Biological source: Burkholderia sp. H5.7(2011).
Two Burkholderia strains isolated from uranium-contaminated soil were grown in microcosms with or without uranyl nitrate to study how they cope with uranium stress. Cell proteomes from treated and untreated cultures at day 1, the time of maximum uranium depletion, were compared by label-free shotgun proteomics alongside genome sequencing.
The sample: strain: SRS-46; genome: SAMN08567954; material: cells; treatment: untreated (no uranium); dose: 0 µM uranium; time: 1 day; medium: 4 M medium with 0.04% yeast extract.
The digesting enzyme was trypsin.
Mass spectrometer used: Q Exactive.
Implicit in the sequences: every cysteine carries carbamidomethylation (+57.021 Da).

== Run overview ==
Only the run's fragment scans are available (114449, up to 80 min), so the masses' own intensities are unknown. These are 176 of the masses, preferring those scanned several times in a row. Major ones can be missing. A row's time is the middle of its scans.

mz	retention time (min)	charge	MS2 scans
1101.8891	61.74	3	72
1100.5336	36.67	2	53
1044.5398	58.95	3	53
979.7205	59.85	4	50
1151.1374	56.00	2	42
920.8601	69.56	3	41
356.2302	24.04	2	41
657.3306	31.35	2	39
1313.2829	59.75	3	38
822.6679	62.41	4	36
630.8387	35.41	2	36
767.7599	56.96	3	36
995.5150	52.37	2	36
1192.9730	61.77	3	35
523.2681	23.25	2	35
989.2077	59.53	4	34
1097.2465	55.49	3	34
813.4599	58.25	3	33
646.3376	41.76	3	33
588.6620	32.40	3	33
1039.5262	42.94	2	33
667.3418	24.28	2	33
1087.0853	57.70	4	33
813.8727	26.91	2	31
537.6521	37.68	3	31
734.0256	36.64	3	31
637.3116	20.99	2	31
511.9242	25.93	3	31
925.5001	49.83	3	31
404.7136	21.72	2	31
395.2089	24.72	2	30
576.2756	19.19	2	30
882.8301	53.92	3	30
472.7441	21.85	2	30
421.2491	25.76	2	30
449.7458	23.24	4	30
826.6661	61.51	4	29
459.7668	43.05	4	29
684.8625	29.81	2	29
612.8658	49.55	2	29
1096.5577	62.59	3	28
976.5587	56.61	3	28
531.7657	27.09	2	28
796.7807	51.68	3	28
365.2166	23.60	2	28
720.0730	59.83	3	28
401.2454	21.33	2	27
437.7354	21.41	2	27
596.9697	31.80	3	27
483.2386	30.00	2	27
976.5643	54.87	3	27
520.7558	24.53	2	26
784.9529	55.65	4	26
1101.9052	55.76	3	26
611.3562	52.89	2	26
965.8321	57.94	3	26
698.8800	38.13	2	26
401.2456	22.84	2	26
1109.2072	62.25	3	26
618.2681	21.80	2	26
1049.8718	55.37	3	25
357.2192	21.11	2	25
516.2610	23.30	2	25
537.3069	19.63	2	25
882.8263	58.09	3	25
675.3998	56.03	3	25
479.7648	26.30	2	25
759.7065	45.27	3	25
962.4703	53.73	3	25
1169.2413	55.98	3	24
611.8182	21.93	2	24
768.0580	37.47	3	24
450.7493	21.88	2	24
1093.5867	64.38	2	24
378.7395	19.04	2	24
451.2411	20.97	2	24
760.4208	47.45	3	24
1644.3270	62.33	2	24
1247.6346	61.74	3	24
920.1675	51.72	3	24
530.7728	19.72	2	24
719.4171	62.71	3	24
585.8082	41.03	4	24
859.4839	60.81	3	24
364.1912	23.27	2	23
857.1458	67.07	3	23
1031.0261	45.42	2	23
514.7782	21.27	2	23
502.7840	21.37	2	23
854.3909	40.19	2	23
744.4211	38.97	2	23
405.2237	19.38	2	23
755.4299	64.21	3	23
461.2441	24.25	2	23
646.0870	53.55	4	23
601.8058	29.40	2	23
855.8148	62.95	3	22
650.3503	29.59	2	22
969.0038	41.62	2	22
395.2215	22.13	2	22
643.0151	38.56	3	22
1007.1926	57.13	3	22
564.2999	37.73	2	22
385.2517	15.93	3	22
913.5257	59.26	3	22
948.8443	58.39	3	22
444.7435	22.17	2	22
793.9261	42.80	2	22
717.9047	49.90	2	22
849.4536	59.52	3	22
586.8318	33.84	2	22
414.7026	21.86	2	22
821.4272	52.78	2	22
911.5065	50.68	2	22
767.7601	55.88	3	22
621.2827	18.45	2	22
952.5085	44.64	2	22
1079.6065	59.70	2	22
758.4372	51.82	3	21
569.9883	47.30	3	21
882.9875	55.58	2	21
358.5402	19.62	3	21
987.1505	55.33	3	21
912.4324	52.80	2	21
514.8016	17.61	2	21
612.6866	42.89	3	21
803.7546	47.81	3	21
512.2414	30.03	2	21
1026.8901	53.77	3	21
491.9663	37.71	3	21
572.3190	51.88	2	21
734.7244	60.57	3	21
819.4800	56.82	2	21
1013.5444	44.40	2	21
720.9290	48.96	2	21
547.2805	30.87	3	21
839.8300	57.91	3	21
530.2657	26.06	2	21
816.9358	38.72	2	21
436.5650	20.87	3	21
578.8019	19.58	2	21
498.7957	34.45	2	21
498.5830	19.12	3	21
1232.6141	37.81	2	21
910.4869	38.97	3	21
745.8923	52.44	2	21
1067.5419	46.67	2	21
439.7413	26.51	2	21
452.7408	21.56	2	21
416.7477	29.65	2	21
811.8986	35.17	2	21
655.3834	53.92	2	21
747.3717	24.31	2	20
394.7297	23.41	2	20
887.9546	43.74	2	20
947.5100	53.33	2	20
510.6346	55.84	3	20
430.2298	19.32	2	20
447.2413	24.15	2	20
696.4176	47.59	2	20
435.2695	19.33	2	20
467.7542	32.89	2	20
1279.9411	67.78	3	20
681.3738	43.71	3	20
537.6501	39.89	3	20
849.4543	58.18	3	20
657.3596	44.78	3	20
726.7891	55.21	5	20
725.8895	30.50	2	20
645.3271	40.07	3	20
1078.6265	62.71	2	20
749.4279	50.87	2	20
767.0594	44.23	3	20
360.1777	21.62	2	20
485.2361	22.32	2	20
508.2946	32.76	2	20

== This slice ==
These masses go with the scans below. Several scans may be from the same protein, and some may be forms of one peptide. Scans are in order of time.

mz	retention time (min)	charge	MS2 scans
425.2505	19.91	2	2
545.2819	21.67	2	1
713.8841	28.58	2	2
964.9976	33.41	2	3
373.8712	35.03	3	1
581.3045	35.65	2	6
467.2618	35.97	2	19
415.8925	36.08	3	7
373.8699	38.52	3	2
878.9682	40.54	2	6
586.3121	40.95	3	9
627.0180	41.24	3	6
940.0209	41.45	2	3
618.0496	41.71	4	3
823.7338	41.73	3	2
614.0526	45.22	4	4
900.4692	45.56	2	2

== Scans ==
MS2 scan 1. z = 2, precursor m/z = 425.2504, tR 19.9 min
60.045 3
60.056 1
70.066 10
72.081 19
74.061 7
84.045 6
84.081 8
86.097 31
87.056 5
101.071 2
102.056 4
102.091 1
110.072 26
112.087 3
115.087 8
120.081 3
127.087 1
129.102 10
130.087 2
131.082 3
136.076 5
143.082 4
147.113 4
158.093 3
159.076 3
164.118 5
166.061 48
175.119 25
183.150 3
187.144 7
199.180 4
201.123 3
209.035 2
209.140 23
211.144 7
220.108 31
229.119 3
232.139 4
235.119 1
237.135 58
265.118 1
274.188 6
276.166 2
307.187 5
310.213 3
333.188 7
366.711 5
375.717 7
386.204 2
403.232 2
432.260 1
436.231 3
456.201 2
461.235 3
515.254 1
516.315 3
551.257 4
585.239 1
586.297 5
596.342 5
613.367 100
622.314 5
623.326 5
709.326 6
Candidates, best first:
#1 VHPLVER (0.85)
Interpreted peaks:
- 613.37: y5
- 237.14: b2
- 86.10: immonium L/I
- 110.07: immonium H
- 175.12: y1
- 209.14: a2
- 72.08: immonium V
- 70.07: immonium P
- 375.72: y6^2+
- 211.14: internal PL
- 84.05: immonium E-18
- 596.34: y5-17
- 307.19: y5^2+
- 366.71: y6-18^2+
- 102.06: immonium E
- 516.32: y4
- 183.15: internal PL-28
- 310.21: internal PLV
- 158.09: y1-17
- 112.09: immonium R-17
- 229.12: internal VE
- 201.12: internal VE-28
- 403.23: y3
- 386.20: y3-17
- 235.12: internal HP

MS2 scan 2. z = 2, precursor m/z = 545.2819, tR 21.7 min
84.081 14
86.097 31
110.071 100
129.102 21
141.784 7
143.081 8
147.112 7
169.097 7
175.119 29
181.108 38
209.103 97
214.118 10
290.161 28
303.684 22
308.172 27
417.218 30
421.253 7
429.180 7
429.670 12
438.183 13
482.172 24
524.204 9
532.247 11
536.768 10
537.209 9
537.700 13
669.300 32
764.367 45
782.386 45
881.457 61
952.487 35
Candidates, best first:
#1 HAVLHDQNR (0.99)
Interpreted peaks:
- 110.07: immonium H
- 209.10: b2
- 881.46: y7
- 764.37: y6-18
- 782.39: y6
- 181.11: a2
- 952.49: y8
- 669.30: y5
- 86.10: immonium L/I
- 417.22: y3
- 175.12: y1
- 290.16: b3-18
- 308.17: b3
- 532.25: y4
- 536.77: precursor-17^2+
- 421.25: b4

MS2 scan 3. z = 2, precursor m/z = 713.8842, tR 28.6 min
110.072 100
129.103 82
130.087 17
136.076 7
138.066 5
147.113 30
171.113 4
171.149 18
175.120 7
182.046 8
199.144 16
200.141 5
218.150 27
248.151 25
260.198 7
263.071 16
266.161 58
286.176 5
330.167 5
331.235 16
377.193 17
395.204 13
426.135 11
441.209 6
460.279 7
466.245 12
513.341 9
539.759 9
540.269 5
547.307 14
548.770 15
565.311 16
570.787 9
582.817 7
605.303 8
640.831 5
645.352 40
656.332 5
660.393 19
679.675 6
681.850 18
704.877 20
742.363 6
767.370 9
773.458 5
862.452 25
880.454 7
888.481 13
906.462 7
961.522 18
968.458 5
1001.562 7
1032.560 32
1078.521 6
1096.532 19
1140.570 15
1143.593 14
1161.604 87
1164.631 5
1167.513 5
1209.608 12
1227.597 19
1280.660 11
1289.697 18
Candidates, best first:
#1 HKEAVSDLSELAK (0.99)
Interpreted peaks:
- 110.07: immonium H
- 1161.60: y11
- 129.10: y1-18
- 266.16: b2
- 645.35: y12^2+
- 1032.56: y10
- 147.11: y1
- 218.15: y2
- 862.45: y8
- 248.15: b2-18
- 704.88: precursor-18^2+
- 1096.53: b10
- 660.39: y6
- 961.52: y9
- 1289.70: y12
- 377.19: b3-18
- 130.09: y1-17
- 565.31: b5
- 331.24: y3
- 548.77: b10^2+
- 547.31: y5
- 1143.59: y11-18
- 395.20: b3
- 1209.61: b11
- 466.25: b4
- 1280.66: b12
- 767.37: b7
- 539.76: b10-18^2+
- 605.30: b11^2+
- 880.45: b8
- 460.28: y4
- 1078.52: b10-18
- 640.83: b12^2+
- 200.14: y2-18
- 330.17: internal LSE
- 171.11: internal AV

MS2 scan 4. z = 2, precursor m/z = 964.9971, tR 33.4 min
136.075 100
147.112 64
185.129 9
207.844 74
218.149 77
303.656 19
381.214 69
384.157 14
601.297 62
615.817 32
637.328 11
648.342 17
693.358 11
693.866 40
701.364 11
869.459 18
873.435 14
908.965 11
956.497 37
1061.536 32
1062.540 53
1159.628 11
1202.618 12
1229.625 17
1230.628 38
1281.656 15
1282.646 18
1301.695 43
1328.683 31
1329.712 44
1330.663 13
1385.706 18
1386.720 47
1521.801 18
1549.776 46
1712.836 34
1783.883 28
Candidates, best first:
#1 LAYSGRPASASPAVGYYAK (0.99)
Interpreted peaks:
- 136.08: immonium Y
- 218.15: y2
- 381.21: y3
- 147.11: y1
- 601.30: y5
- 956.50: precursor-17^2+
- 1061.54: b11
- 1328.68: b14
- 1385.71: b15
- 1229.63: b13
- 648.34: b6
- 1281.66: y13
- 384.16: internal GYY
- 693.36: b15^2+
- 185.13: b2

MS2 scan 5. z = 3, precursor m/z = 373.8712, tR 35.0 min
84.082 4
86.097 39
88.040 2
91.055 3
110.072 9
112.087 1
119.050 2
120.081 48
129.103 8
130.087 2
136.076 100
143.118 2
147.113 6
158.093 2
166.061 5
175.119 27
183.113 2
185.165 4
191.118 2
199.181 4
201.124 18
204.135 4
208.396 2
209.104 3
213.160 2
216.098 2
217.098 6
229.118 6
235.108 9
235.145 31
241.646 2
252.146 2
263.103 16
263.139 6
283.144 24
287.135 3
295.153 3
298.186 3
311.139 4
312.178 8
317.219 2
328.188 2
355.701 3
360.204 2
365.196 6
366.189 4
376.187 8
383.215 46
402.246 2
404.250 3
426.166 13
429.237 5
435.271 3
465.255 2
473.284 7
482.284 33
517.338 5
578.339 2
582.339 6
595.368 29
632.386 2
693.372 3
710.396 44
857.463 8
Candidates, best first:
#1 VYFDLVAHR (0.99)
Interpreted peaks:
- 136.08: immonium Y
- 120.08: immonium F
- 383.22: y3
- 710.40: y6
- 86.10: immonium L/I
- 482.28: y4
- 235.15: a2
- 595.37: y5
- 175.12: y1
- 283.14: internal YF-28
- 201.12: internal DL-28
- 263.10: internal FD
- 426.17: internal YFD
- 110.07: immonium H
- 235.11: internal FD-28
- 312.18: y2
- 857.46: y7
- 376.19: internal FDL
- 229.12: internal DL
- 263.14: b2
- 429.24: y7^2+
- 311.14: internal YF
- 185.17: internal LV-28
- 366.19: y3-17
- 298.19: y5^2+
- 209.10: internal AH
- 295.15: y2-17
- 693.37: y6-17
- 355.70: y6^2+
- 465.26: y4-17
- 158.09: y1-17
- 241.65: y4^2+
- 328.19: internal DLV
- 578.34: y5-17
- 213.16: internal LV
- 88.04: immonium D
- 112.09: immonium R-17

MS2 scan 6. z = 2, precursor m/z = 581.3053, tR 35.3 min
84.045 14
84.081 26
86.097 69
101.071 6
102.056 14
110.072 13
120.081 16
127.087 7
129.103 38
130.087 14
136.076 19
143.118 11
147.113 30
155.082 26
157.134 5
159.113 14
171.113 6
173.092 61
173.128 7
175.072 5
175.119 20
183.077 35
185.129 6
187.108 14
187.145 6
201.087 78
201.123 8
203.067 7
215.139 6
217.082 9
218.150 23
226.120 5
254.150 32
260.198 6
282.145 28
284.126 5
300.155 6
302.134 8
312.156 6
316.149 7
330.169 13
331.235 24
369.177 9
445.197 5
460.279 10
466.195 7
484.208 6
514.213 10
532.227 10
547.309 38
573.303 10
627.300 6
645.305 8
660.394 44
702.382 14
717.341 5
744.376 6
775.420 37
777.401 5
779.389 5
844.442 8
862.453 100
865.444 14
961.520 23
Relative to scan 3, this peptide measures about 265.16 Da lighter. Recurring here: that scan's y1, y2, y3, y4, y5, y6, y8 and y9. Moved by the same mass: that scan's b4 to 201.09 (b2 here), b5 to 300.16 (b3 here).
Candidates, best first:
#1 EAVSDLSELAK (0.99)
Interpreted peaks:
- 862.45: y8
- 201.09: b2
- 86.10: immonium L/I
- 173.09: a2
- 660.39: y6
- 547.31: y5
- 129.10: y1-18
- 775.42: y7
- 183.08: b2-18
- 147.11: y1
- 282.15: b3-18
- 84.08: immonium K-17
- 331.24: y3
- 218.15: y2
- 961.52: y9
- 102.06: a1
- 159.11: internal VS-28
- 187.11: internal VS
- 84.05: immonium E-18
- 130.09: y1-17
- 330.17: internal LSE
- 143.12: internal AV-28
- 460.28: y4
- 217.08: internal SE
- 369.18: b4-18
- 844.44: y8-18
- 302.13: internal VSD
- 201.12: y2-17
- 203.07: internal SD
- 316.15: internal SDL
- 300.16: b3
- 185.13: internal LA
- 171.11: internal AV
- 484.21: b5-18
- 312.16: internal LSE-18
- 175.07: internal SD-28
- 157.13: internal LA-28
- 445.20: internal DLSE
- 284.13: internal VSD-18

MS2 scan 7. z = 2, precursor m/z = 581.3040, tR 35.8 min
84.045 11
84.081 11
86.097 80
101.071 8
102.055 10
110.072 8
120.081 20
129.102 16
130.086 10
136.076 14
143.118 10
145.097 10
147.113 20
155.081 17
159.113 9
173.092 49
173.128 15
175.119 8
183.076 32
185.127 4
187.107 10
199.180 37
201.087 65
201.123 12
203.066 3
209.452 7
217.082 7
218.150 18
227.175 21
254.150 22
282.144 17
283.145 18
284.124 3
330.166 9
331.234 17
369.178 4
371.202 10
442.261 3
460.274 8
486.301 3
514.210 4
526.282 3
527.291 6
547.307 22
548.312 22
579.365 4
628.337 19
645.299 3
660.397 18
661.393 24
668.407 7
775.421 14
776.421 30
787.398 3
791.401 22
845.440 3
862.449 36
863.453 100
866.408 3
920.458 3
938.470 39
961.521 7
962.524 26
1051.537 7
The same precursor as scan 6. The peaks in common include that scan's y2, y3, y4, y5, y6, y7, y8 and y9.
Candidates, best first:
#1 EAVSDLSELAK (0.99)
Interpreted peaks:
- 86.10: immonium L/I
- 201.09: b2
- 173.09: a2
- 862.45: y8
- 183.08: b2-18
- 547.31: y5
- 147.11: y1
- 660.40: y6
- 218.15: y2
- 282.14: b3-18
- 331.23: y3
- 129.10: y1-18
- 775.42: y7
- 201.12: y2-17
- 84.08: immonium K-17
- 84.05: immonium E-18
- 102.06: a1
- 187.11: internal VS
- 130.09: y1-17
- 330.17: internal LSE
- 159.11: internal VS-28
- 460.27: y4
- 217.08: internal SE
- 961.52: y9
- 369.18: b4-18
- 185.13: internal LA
- 442.26: y4-18
- 203.07: internal SD

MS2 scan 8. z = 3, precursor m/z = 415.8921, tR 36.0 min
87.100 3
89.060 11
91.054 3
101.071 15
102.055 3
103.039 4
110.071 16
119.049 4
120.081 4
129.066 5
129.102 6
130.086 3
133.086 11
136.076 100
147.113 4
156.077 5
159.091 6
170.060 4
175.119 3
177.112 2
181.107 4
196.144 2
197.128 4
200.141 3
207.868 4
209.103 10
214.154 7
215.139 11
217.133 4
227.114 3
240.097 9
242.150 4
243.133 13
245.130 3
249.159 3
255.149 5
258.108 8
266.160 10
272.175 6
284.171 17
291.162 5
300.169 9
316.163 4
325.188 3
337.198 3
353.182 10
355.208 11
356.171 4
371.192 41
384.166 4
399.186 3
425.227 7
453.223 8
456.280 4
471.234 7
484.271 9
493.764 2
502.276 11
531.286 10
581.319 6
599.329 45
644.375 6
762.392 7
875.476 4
Candidates, best first:
#1 IEQLYPFAHK (0.99)
Interpreted peaks:
- 136.08: immonium Y
- 599.33: y5
- 371.19: b3
- 284.17: y2
- 110.07: immonium H
- 101.07: immonium Q
- 243.13: b2
- 355.21: y3
- 502.28: y4
- 215.14: a2
- 209.10: internal AH
- 353.18: b3-18
- 266.16: y2-18
- 240.10: internal EQ-18
- 484.27: b4
- 300.17: y5^2+
- 453.22: internal PFAH
- 258.11: internal EQ
- 214.15: internal QL-28
- 762.39: y6
- 129.10: y1-18
- 356.17: internal FAH
- 120.08: immonium F
- 242.15: internal QL
- 147.11: y1
- 181.11: internal AH-28
- 456.28: a4
- 316.16: internal PFA
- 217.13: internal PF-28
- 875.48: y7
- 245.13: internal PF
- 102.06: immonium E
- 130.09: y1-17
- 337.20: y3-18

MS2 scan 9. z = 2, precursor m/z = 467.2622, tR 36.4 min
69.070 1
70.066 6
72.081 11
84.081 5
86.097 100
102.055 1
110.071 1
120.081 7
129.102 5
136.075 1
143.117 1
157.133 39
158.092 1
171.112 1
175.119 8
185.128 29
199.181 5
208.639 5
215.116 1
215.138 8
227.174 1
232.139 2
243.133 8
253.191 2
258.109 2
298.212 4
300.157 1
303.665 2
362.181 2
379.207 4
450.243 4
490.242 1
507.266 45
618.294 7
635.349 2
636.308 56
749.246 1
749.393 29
Candidates, best first:
#1 ALIEGAFGR (0.99)
Interpreted peaks:
- 86.10: immonium L/I
- 636.31: y6
- 507.27: y5
- 157.13: a2
- 749.39: y7
- 185.13: b2
- 215.14: internal IE-28
- 175.12: y1
- 243.13: internal IE
- 120.08: immonium F
- 618.29: y6-18
- 199.18: internal LI-28
- 379.21: y3
- 298.21: b3
- 450.24: y4
- 258.11: internal EGA
- 362.18: y3-17
- 232.14: y2
- 490.24: y5-17
- 158.09: y1-17
- 215.12: y2-17
- 102.06: immonium E
- 300.16: internal IEG
- 227.17: internal LI

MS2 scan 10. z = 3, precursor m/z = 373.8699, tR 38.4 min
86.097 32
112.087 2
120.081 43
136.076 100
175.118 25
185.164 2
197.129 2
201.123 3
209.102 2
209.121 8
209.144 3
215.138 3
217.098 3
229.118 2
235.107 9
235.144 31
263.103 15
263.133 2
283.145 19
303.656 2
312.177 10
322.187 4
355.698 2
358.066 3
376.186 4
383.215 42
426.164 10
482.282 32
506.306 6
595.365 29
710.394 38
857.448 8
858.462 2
The same precursor as scan 5, but 3 min later. The peaks in common include that scan's y1, y2, y3, y4, y5, y6 and y6^2+.
Candidates, best first:
#1 VYFDLVAHR (0.99)
Interpreted peaks:
- 136.08: immonium Y
- 120.08: immonium F
- 383.22: y3
- 710.39: y6
- 86.10: immonium L/I
- 482.28: y4
- 235.14: a2
- 595.37: y5
- 175.12: y1
- 263.10: internal FD
- 312.18: y2
- 426.16: internal YFD
- 235.11: internal FD-28
- 376.19: internal FDL
- 201.12: internal DL-28
- 209.10: internal AH
- 355.70: y6^2+
- 229.12: internal DL
- 112.09: immonium R-17

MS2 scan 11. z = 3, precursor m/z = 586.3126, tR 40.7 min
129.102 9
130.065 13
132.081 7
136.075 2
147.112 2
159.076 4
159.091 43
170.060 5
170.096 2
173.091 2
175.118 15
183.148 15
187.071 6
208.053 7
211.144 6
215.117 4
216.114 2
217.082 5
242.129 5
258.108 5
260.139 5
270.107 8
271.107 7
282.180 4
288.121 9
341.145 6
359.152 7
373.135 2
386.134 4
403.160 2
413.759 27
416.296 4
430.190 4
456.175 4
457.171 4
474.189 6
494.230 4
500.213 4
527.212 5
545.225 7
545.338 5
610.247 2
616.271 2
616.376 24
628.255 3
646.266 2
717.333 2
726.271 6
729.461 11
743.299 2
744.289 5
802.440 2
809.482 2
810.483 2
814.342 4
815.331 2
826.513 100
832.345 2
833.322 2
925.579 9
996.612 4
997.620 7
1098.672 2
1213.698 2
Candidates, best first:
#1 WTDAADTAVPLAELKR (0.99)
Interpreted peaks:
- 826.51: y7
- 159.09: immonium W
- 413.76: y7^2+
- 616.38: y5
- 175.12: y1
- 183.15: internal PL-28
- 729.46: y6
- 925.58: y8
- 359.15: internal TDAA
- 211.14: internal PL
- 187.07: internal DA
- 260.14: a2
- 545.34: y4
- 258.11: internal DAA
- 217.08: internal TD
- 996.61: y9
- 814.34: b8-18
- 282.18: internal PLA
- 159.08: internal DA-28
- 416.30: y3
- 373.14: internal DAAD
- 743.30: b7-18
- 832.35: b8
- 173.09: internal TA
- 809.48: y7-17
- 403.16: b3

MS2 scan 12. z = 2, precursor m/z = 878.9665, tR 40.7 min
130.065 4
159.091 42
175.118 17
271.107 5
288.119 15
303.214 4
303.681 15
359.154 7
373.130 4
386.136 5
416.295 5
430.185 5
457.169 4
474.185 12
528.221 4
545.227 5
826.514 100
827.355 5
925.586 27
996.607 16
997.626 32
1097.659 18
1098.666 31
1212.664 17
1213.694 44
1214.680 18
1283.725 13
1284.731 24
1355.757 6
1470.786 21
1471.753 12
The same neutral mass as scan 11, at another charge and at about the same time. Shared peaks include that scan's y1, y3, y7, y8 and y9.
Candidates, best first:
#1 WTDAADTAVPLAELKR (0.99)
Interpreted peaks:
- 826.51: y7
- 159.09: immonium W
- 925.59: y8
- 1097.66: y10
- 175.12: y1
- 996.61: y9
- 288.12: internal TDA
- 1283.73: y12
- 359.15: internal TDAA
- 416.30: y3
- 545.23: b5
- 303.21: y2

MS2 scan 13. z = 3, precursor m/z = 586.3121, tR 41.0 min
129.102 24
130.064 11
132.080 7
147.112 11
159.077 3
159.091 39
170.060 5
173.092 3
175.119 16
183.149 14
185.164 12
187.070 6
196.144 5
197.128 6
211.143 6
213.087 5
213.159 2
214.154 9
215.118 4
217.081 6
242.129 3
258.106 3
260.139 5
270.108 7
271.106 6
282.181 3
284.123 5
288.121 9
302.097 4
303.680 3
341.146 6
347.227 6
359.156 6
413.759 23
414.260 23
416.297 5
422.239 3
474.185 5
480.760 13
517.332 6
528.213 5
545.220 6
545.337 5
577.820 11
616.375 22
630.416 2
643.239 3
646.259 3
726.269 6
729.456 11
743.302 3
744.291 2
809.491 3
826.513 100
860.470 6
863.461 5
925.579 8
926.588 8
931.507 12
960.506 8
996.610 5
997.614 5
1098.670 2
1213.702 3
The same precursor as scan 11 and at about the same time. Shared peaks include scan 11's y3, y4, y5, y6, y7, y7^2+, y8 and y9.
Candidates, best first:
#1 WTDAADTAVPLAELKR (0.99)
Interpreted peaks:
- 826.51: y7
- 159.09: immonium W
- 414.26: y7^2+ iso1
- 413.76: y7^2+
- 616.38: y5
- 175.12: y1
- 183.15: internal PL-28
- 729.46: y6
- 926.59: y8 iso1
- 925.58: y8
- 197.13: internal VP
- 187.07: internal DA
- 217.08: internal TD
- 211.14: internal PL
- 359.16: internal TDAA
- 545.34: y4
- 260.14: a2
- 997.61: y9 iso1
- 996.61: y9
- 416.30: y3
- 159.08: internal DA-28
- 809.49: y7-17
- 282.18: internal PLA
- 743.30: b7-18
- 258.11: internal DAA
- 173.09: internal TA

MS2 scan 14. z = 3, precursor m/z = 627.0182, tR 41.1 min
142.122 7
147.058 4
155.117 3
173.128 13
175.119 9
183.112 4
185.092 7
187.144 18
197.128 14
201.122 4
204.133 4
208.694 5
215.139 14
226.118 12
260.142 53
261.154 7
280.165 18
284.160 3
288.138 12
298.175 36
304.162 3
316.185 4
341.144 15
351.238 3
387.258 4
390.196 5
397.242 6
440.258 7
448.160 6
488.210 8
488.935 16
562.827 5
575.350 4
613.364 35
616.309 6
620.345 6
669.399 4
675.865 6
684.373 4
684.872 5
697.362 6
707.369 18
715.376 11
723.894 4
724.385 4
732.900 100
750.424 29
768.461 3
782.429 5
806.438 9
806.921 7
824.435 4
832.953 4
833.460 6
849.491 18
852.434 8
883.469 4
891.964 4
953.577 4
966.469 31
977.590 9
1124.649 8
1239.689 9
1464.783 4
Candidates, best first:
#1 ITTVPENFKVHPLVER (0.99)
Interpreted peaks:
- 732.90: y12^2+
- 298.18: b3-18
- 613.36: y5
- 750.42: y6
- 187.14: a2
- 849.49: y7
- 341.14: internal PEN
- 197.13: b2-18
- 215.14: b2
- 173.13: internal TV-28
- 715.38: internal PENFKV
- 175.12: y1
- 977.59: y8
- 488.21: internal PENF
- 1124.65: y9
- 397.24: b4-18
- 675.87: y11-17^2+
- 616.31: internal PENFK
- 833.46: y14^2+ iso1
- 562.83: y9^2+
- 684.87: y11^2+ iso1
- 782.43: y13^2+
- 883.47: y15^2+
- 832.95: y14^2+
- 1464.78: y12
- 724.39: y12-17^2+
- 316.19: b3
- 824.44: y14-17^2+
- 684.37: y11^2+
- 723.89: y12-18^2+
- 183.11: internal TV-18
- 201.12: internal TV
- 304.16: y2

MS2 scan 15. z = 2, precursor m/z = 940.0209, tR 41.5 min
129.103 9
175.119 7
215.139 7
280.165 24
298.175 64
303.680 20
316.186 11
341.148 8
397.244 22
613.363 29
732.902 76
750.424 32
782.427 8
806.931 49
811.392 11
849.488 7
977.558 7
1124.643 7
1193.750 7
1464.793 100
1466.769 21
The same neutral mass as scan 14, at another charge and at about the same time. Shared peaks include that scan's y1, y5, y6, y7, y9, y12, y12^2+ and y13^2+.
Candidates, best first:
#1 ITTVPENFKVHPLVER (0.99)
Interpreted peaks:
- 1464.79: y12
- 732.90: y12^2+
- 298.18: b3-18
- 750.42: y6
- 613.36: y5
- 397.24: b4-18
- 316.19: b3
- 341.15: internal PEN
- 782.43: y13^2+
- 1124.64: y9
- 849.49: y7
- 175.12: y1
- 215.14: b2

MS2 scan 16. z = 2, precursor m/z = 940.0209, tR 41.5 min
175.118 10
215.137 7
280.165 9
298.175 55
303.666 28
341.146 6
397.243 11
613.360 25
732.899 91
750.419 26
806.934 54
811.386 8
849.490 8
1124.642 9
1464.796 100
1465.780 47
Same precursor as scan 15 and at about the same time. Shared peaks include scan 15's b2, y1, y5, y6, y7, y9, y12 and y12^2+.
Candidates, best first:
#1 ITTVPENFKVHPLVER (0.90)
Interpreted peaks:
- 1464.80: y12
- 732.90: y12^2+
- 298.18: b3-18
- 750.42: y6
- 613.36: y5
- 397.24: b4-18
- 175.12: y1
- 1124.64: y9
- 849.49: y7
- 215.14: b2

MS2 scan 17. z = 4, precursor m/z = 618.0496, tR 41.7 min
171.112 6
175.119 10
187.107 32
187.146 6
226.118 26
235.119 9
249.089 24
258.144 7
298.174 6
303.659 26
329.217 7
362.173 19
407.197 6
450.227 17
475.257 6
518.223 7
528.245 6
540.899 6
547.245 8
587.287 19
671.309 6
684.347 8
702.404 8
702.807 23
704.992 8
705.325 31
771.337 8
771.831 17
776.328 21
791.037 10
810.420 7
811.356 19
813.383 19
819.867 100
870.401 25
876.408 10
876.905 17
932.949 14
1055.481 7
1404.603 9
Candidates, best first:
#1 VSGLTM(ox)LLPHGYEGQGPEHSSTR (0.99)
Interpreted peaks:
- 819.87: y15^2+
- 187.11: b2
- 226.12: b3-18
- 870.40: y8
- 249.09: internal TM(ox)
- 702.81: y13^2+
- 813.38: y7
- 811.36: y15-17^2+
- 587.29: y5
- 362.17: internal LTM(ox)
- 450.23: y4
- 876.91: y16^2+ iso1
- 932.95: y17^2+
- 876.41: y16^2+
- 175.12: y1
- 235.12: internal PH
- 1404.60: y13
- 771.34: y14^2+
- 704.99: y19^3+
- 1055.48: y10
- 258.14: internal SGL
- 528.25: y10^2+
- 171.11: internal GL
- 671.31: y18^3+
- 407.20: y7^2+
- 475.26: internal LTM(ox)L

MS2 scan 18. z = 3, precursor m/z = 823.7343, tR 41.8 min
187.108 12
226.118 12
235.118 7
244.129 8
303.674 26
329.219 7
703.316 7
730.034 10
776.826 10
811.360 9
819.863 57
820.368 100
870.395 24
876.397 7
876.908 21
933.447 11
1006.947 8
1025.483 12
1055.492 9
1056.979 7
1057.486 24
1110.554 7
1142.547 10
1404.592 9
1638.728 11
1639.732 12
The same neutral mass as scan 17, at another charge and at about the same time. Recurring here: scan 17's b2, y8, y10, y13, y15^2+ and y16^2+.
Candidates, best first:
#1 VSGLTM(ox)LLPHGYEGQGPEHSSTR (0.90)
Interpreted peaks:
- 820.37: y15^2+ iso1
- 819.86: y15^2+
- 870.40: y8
- 187.11: b2
- 1639.73: y15 iso1
- 226.12: b3-18
- 933.45: b18-17^2+
- 1638.73: y15
- 1055.49: y10
- 811.36: y15-17^2+
- 1404.59: y13
- 244.13: b3
- 1056.98: y19^2+
- 876.40: y16^2+

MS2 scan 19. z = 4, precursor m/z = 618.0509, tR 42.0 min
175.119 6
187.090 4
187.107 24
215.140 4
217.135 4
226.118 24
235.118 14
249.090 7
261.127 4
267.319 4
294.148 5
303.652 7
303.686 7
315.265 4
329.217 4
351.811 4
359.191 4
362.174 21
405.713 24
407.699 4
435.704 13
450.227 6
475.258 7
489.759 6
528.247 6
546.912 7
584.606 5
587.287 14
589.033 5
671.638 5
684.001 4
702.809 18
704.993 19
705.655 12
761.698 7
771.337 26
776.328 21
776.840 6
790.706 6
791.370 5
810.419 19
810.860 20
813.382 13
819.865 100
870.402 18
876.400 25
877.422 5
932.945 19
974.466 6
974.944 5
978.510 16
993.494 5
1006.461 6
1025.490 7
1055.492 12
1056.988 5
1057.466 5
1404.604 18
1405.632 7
The same precursor as scan 17 and at about the same time. Shared peaks include that scan's y10^2+, y13, y13^2+, y14^2+, y15^2+, y16^2+, y17^2+ and y19^3+.
Candidates, best first:
#1 VSGLTM(ox)LLPHGYEGQGPEHSSTR (0.99)
Interpreted peaks:
- 819.87: y15^2+
- 771.34: y14^2+
- 876.40: y16^2+
- 226.12: b3-18
- 187.11: b2
- 362.17: internal LTM(ox)
- 810.86: y15-18^2+
- 704.99: y19^3+
- 932.95: y17^2+
- 870.40: y8
- 1404.60: y13
- 702.81: y13^2+
- 587.29: y5
- 235.12: internal PH
- 435.70: y8^2+
- 813.38: y7
- 1055.49: y10
- 249.09: internal TM(ox)
- 546.91: y15^3+
- 761.70: y21^3+
- 475.26: internal LTM(ox)L
- 528.25: y10^2+
- 175.12: y1
- 1006.46: y18^2+
- 974.47: y18-64^2+
- 790.71: y22^3+
- 450.23: y4
- 877.42: b17^2+
- 294.15: y5^2+
- 1056.99: y19^2+
- 584.61: y16^3+
- 359.19: internal SGLT
- 261.13: internal M(ox)L
- 215.14: internal LT

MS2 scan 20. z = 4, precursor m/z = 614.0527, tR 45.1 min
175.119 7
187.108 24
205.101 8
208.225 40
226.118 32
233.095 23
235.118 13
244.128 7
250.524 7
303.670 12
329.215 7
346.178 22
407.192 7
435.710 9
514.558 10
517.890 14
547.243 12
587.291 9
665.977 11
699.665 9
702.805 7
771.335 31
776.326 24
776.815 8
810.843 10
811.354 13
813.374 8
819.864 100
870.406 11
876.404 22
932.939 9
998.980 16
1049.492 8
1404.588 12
Relative to scan 17, the neutral mass is about 15.99 Da lighter. Shared peaks include scan 17's y7^2+, y8, y13, y13^2+, y14^2+, y15^2+, y16^2+ and y17^2+. Moved by the same mass, divided by the ion's charge: that scan's y18^3+ to 665.98, y19^3+ to 699.67.
Candidates, best first:
#1 VSGLTMLLPHGYEGQGPEHSSTR (0.99)
Interpreted peaks:
- 819.86: y15^2+
- 226.12: b3-18
- 771.34: y14^2+
- 187.11: b2
- 233.10: internal TM
- 876.40: y16^2+
- 346.18: y3-17
- 235.12: internal PH
- 811.35: y15-17^2+
- 1404.59: y13
- 665.98: y18^3+
- 870.41: y8
- 514.56: y14^3+
- 810.84: y15-18^2+
- 435.71: y8^2+
- 587.29: y5
- 932.94: y17^2+
- 699.67: y19^3+
- 813.37: y7
- 205.10: internal TM-28
- 702.81: y13^2+
- 407.19: y7^2+
- 244.13: b3
- 175.12: y1

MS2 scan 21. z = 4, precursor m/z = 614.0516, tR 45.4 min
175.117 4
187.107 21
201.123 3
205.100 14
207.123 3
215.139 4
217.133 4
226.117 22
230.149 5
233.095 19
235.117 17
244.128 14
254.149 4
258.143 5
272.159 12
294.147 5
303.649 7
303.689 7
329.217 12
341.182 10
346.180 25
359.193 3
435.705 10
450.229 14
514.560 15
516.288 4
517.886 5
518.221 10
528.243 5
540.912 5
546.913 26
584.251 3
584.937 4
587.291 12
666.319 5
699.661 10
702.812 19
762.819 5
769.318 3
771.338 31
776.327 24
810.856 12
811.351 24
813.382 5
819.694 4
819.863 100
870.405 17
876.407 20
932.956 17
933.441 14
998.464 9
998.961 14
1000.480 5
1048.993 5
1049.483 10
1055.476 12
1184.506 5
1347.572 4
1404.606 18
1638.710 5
Same precursor as scan 20 and at about the same time. Recurring here: scan 20's y13, y13^2+, y14^2+, y14^3+, y15^2+, y16^2+, y17^2+ and y19^3+.
Candidates, best first:
#1 VSGLTMLLPHGYEGQGPEHSSTR (0.99)
Interpreted peaks:
- 819.86: y15^2+
- 771.34: y14^2+
- 546.91: y15^3+
- 346.18: internal LTM
- 811.35: y15-17^2+
- 226.12: b3-18
- 187.11: b2
- 876.41: y16^2+
- 702.81: y13^2+
- 233.10: internal TM
- 1404.61: y13
- 932.96: y17^2+
- 870.41: y8
- 235.12: internal PH
- 514.56: y14^3+
- 450.23: y4
- 244.13: b3
- 205.10: internal TM-28
- 587.29: y5
- 272.16: internal GLT
- 810.86: y15-18^2+
- 1055.48: y10
- 699.66: y19^3+
- 435.71: y8^2+
- 998.46: y9
- 813.38: y7
- 1048.99: y19^2+
- 1638.71: y15
- 528.24: y10^2+
- 762.82: y14-17^2+
- 258.14: internal SGL
- 294.15: y5^2+
- 254.15: internal GLT-18
- 215.14: internal LT
- 516.29: b10-18^2+
- 175.12: y1
- 1347.57: y12
- 584.25: y11-17^2+
- 207.12: internal PH-28
- 359.19: internal SGLT

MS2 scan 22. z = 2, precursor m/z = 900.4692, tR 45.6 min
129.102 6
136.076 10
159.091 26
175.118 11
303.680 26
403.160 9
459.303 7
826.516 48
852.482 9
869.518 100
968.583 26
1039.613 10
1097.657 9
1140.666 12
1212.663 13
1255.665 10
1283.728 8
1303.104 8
Candidates, best first:
#1 WTDAADTAVPLAELK(carb)R (0.40)
Interpreted peaks:
- 869.52: y7
- 968.58: y8
- 159.09: immonium W
- 1140.67: y10
- 175.12: y1
- 1039.61: y9
- 852.48: y7-17
- 403.16: b3
- 459.30: y3

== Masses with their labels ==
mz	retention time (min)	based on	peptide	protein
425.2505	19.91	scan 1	VHPLVER	sucA
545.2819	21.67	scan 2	HAVLHDQNR	sucA
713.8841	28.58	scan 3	HKEAVSDLSELAK	sucA
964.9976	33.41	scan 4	LAYSGRPASASPAVGYYAK	sucA
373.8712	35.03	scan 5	VYFDLVAHR	sucA
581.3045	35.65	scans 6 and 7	EAVSDLSELAK	sucA
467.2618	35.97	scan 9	ALIEGAFGR	sucA
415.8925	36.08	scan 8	IEQLYPFAHK	sucA
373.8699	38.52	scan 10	VYFDLVAHR	sucA
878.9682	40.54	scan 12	WTDAADTAVPLAELKR	sucA
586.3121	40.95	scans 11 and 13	WTDAADTAVPLAELKR	sucA
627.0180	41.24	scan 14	ITTVPENFKVHPLVER	sucA
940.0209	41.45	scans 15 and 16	ITTVPENFKVHPLVER	sucA
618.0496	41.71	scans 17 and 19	VSGLTM(ox)LLPHGYEGQGPEHSSTR	sucA
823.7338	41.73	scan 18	VSGLTM(ox)LLPHGYEGQGPEHSSTR	sucA
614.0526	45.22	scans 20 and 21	VSGLTMLLPHGYEGQGPEHSSTR	sucA
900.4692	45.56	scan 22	WTDAADTAVPLAELK(carb)R (only a guess)	sucA, if the peptide is right

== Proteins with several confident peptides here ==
- Scans 1, 2, 3, 4, 5, 6, 7, 8, 9, 10, 11, 12, 13, 14, 15, 16, 17, 18, 19, 20 and 21: 11 peptides of 2-oxoglutarate dehydrogenase E1 component (sucA, A0A103QVG9, Burkholderia ubonensis). These scans cover residues 550-565, 570-585, 636-644, 724-746, 797-809, 838-846, 859-868, 913-931 and 938-946 of its 954 residues. Scan 22 may belong here too.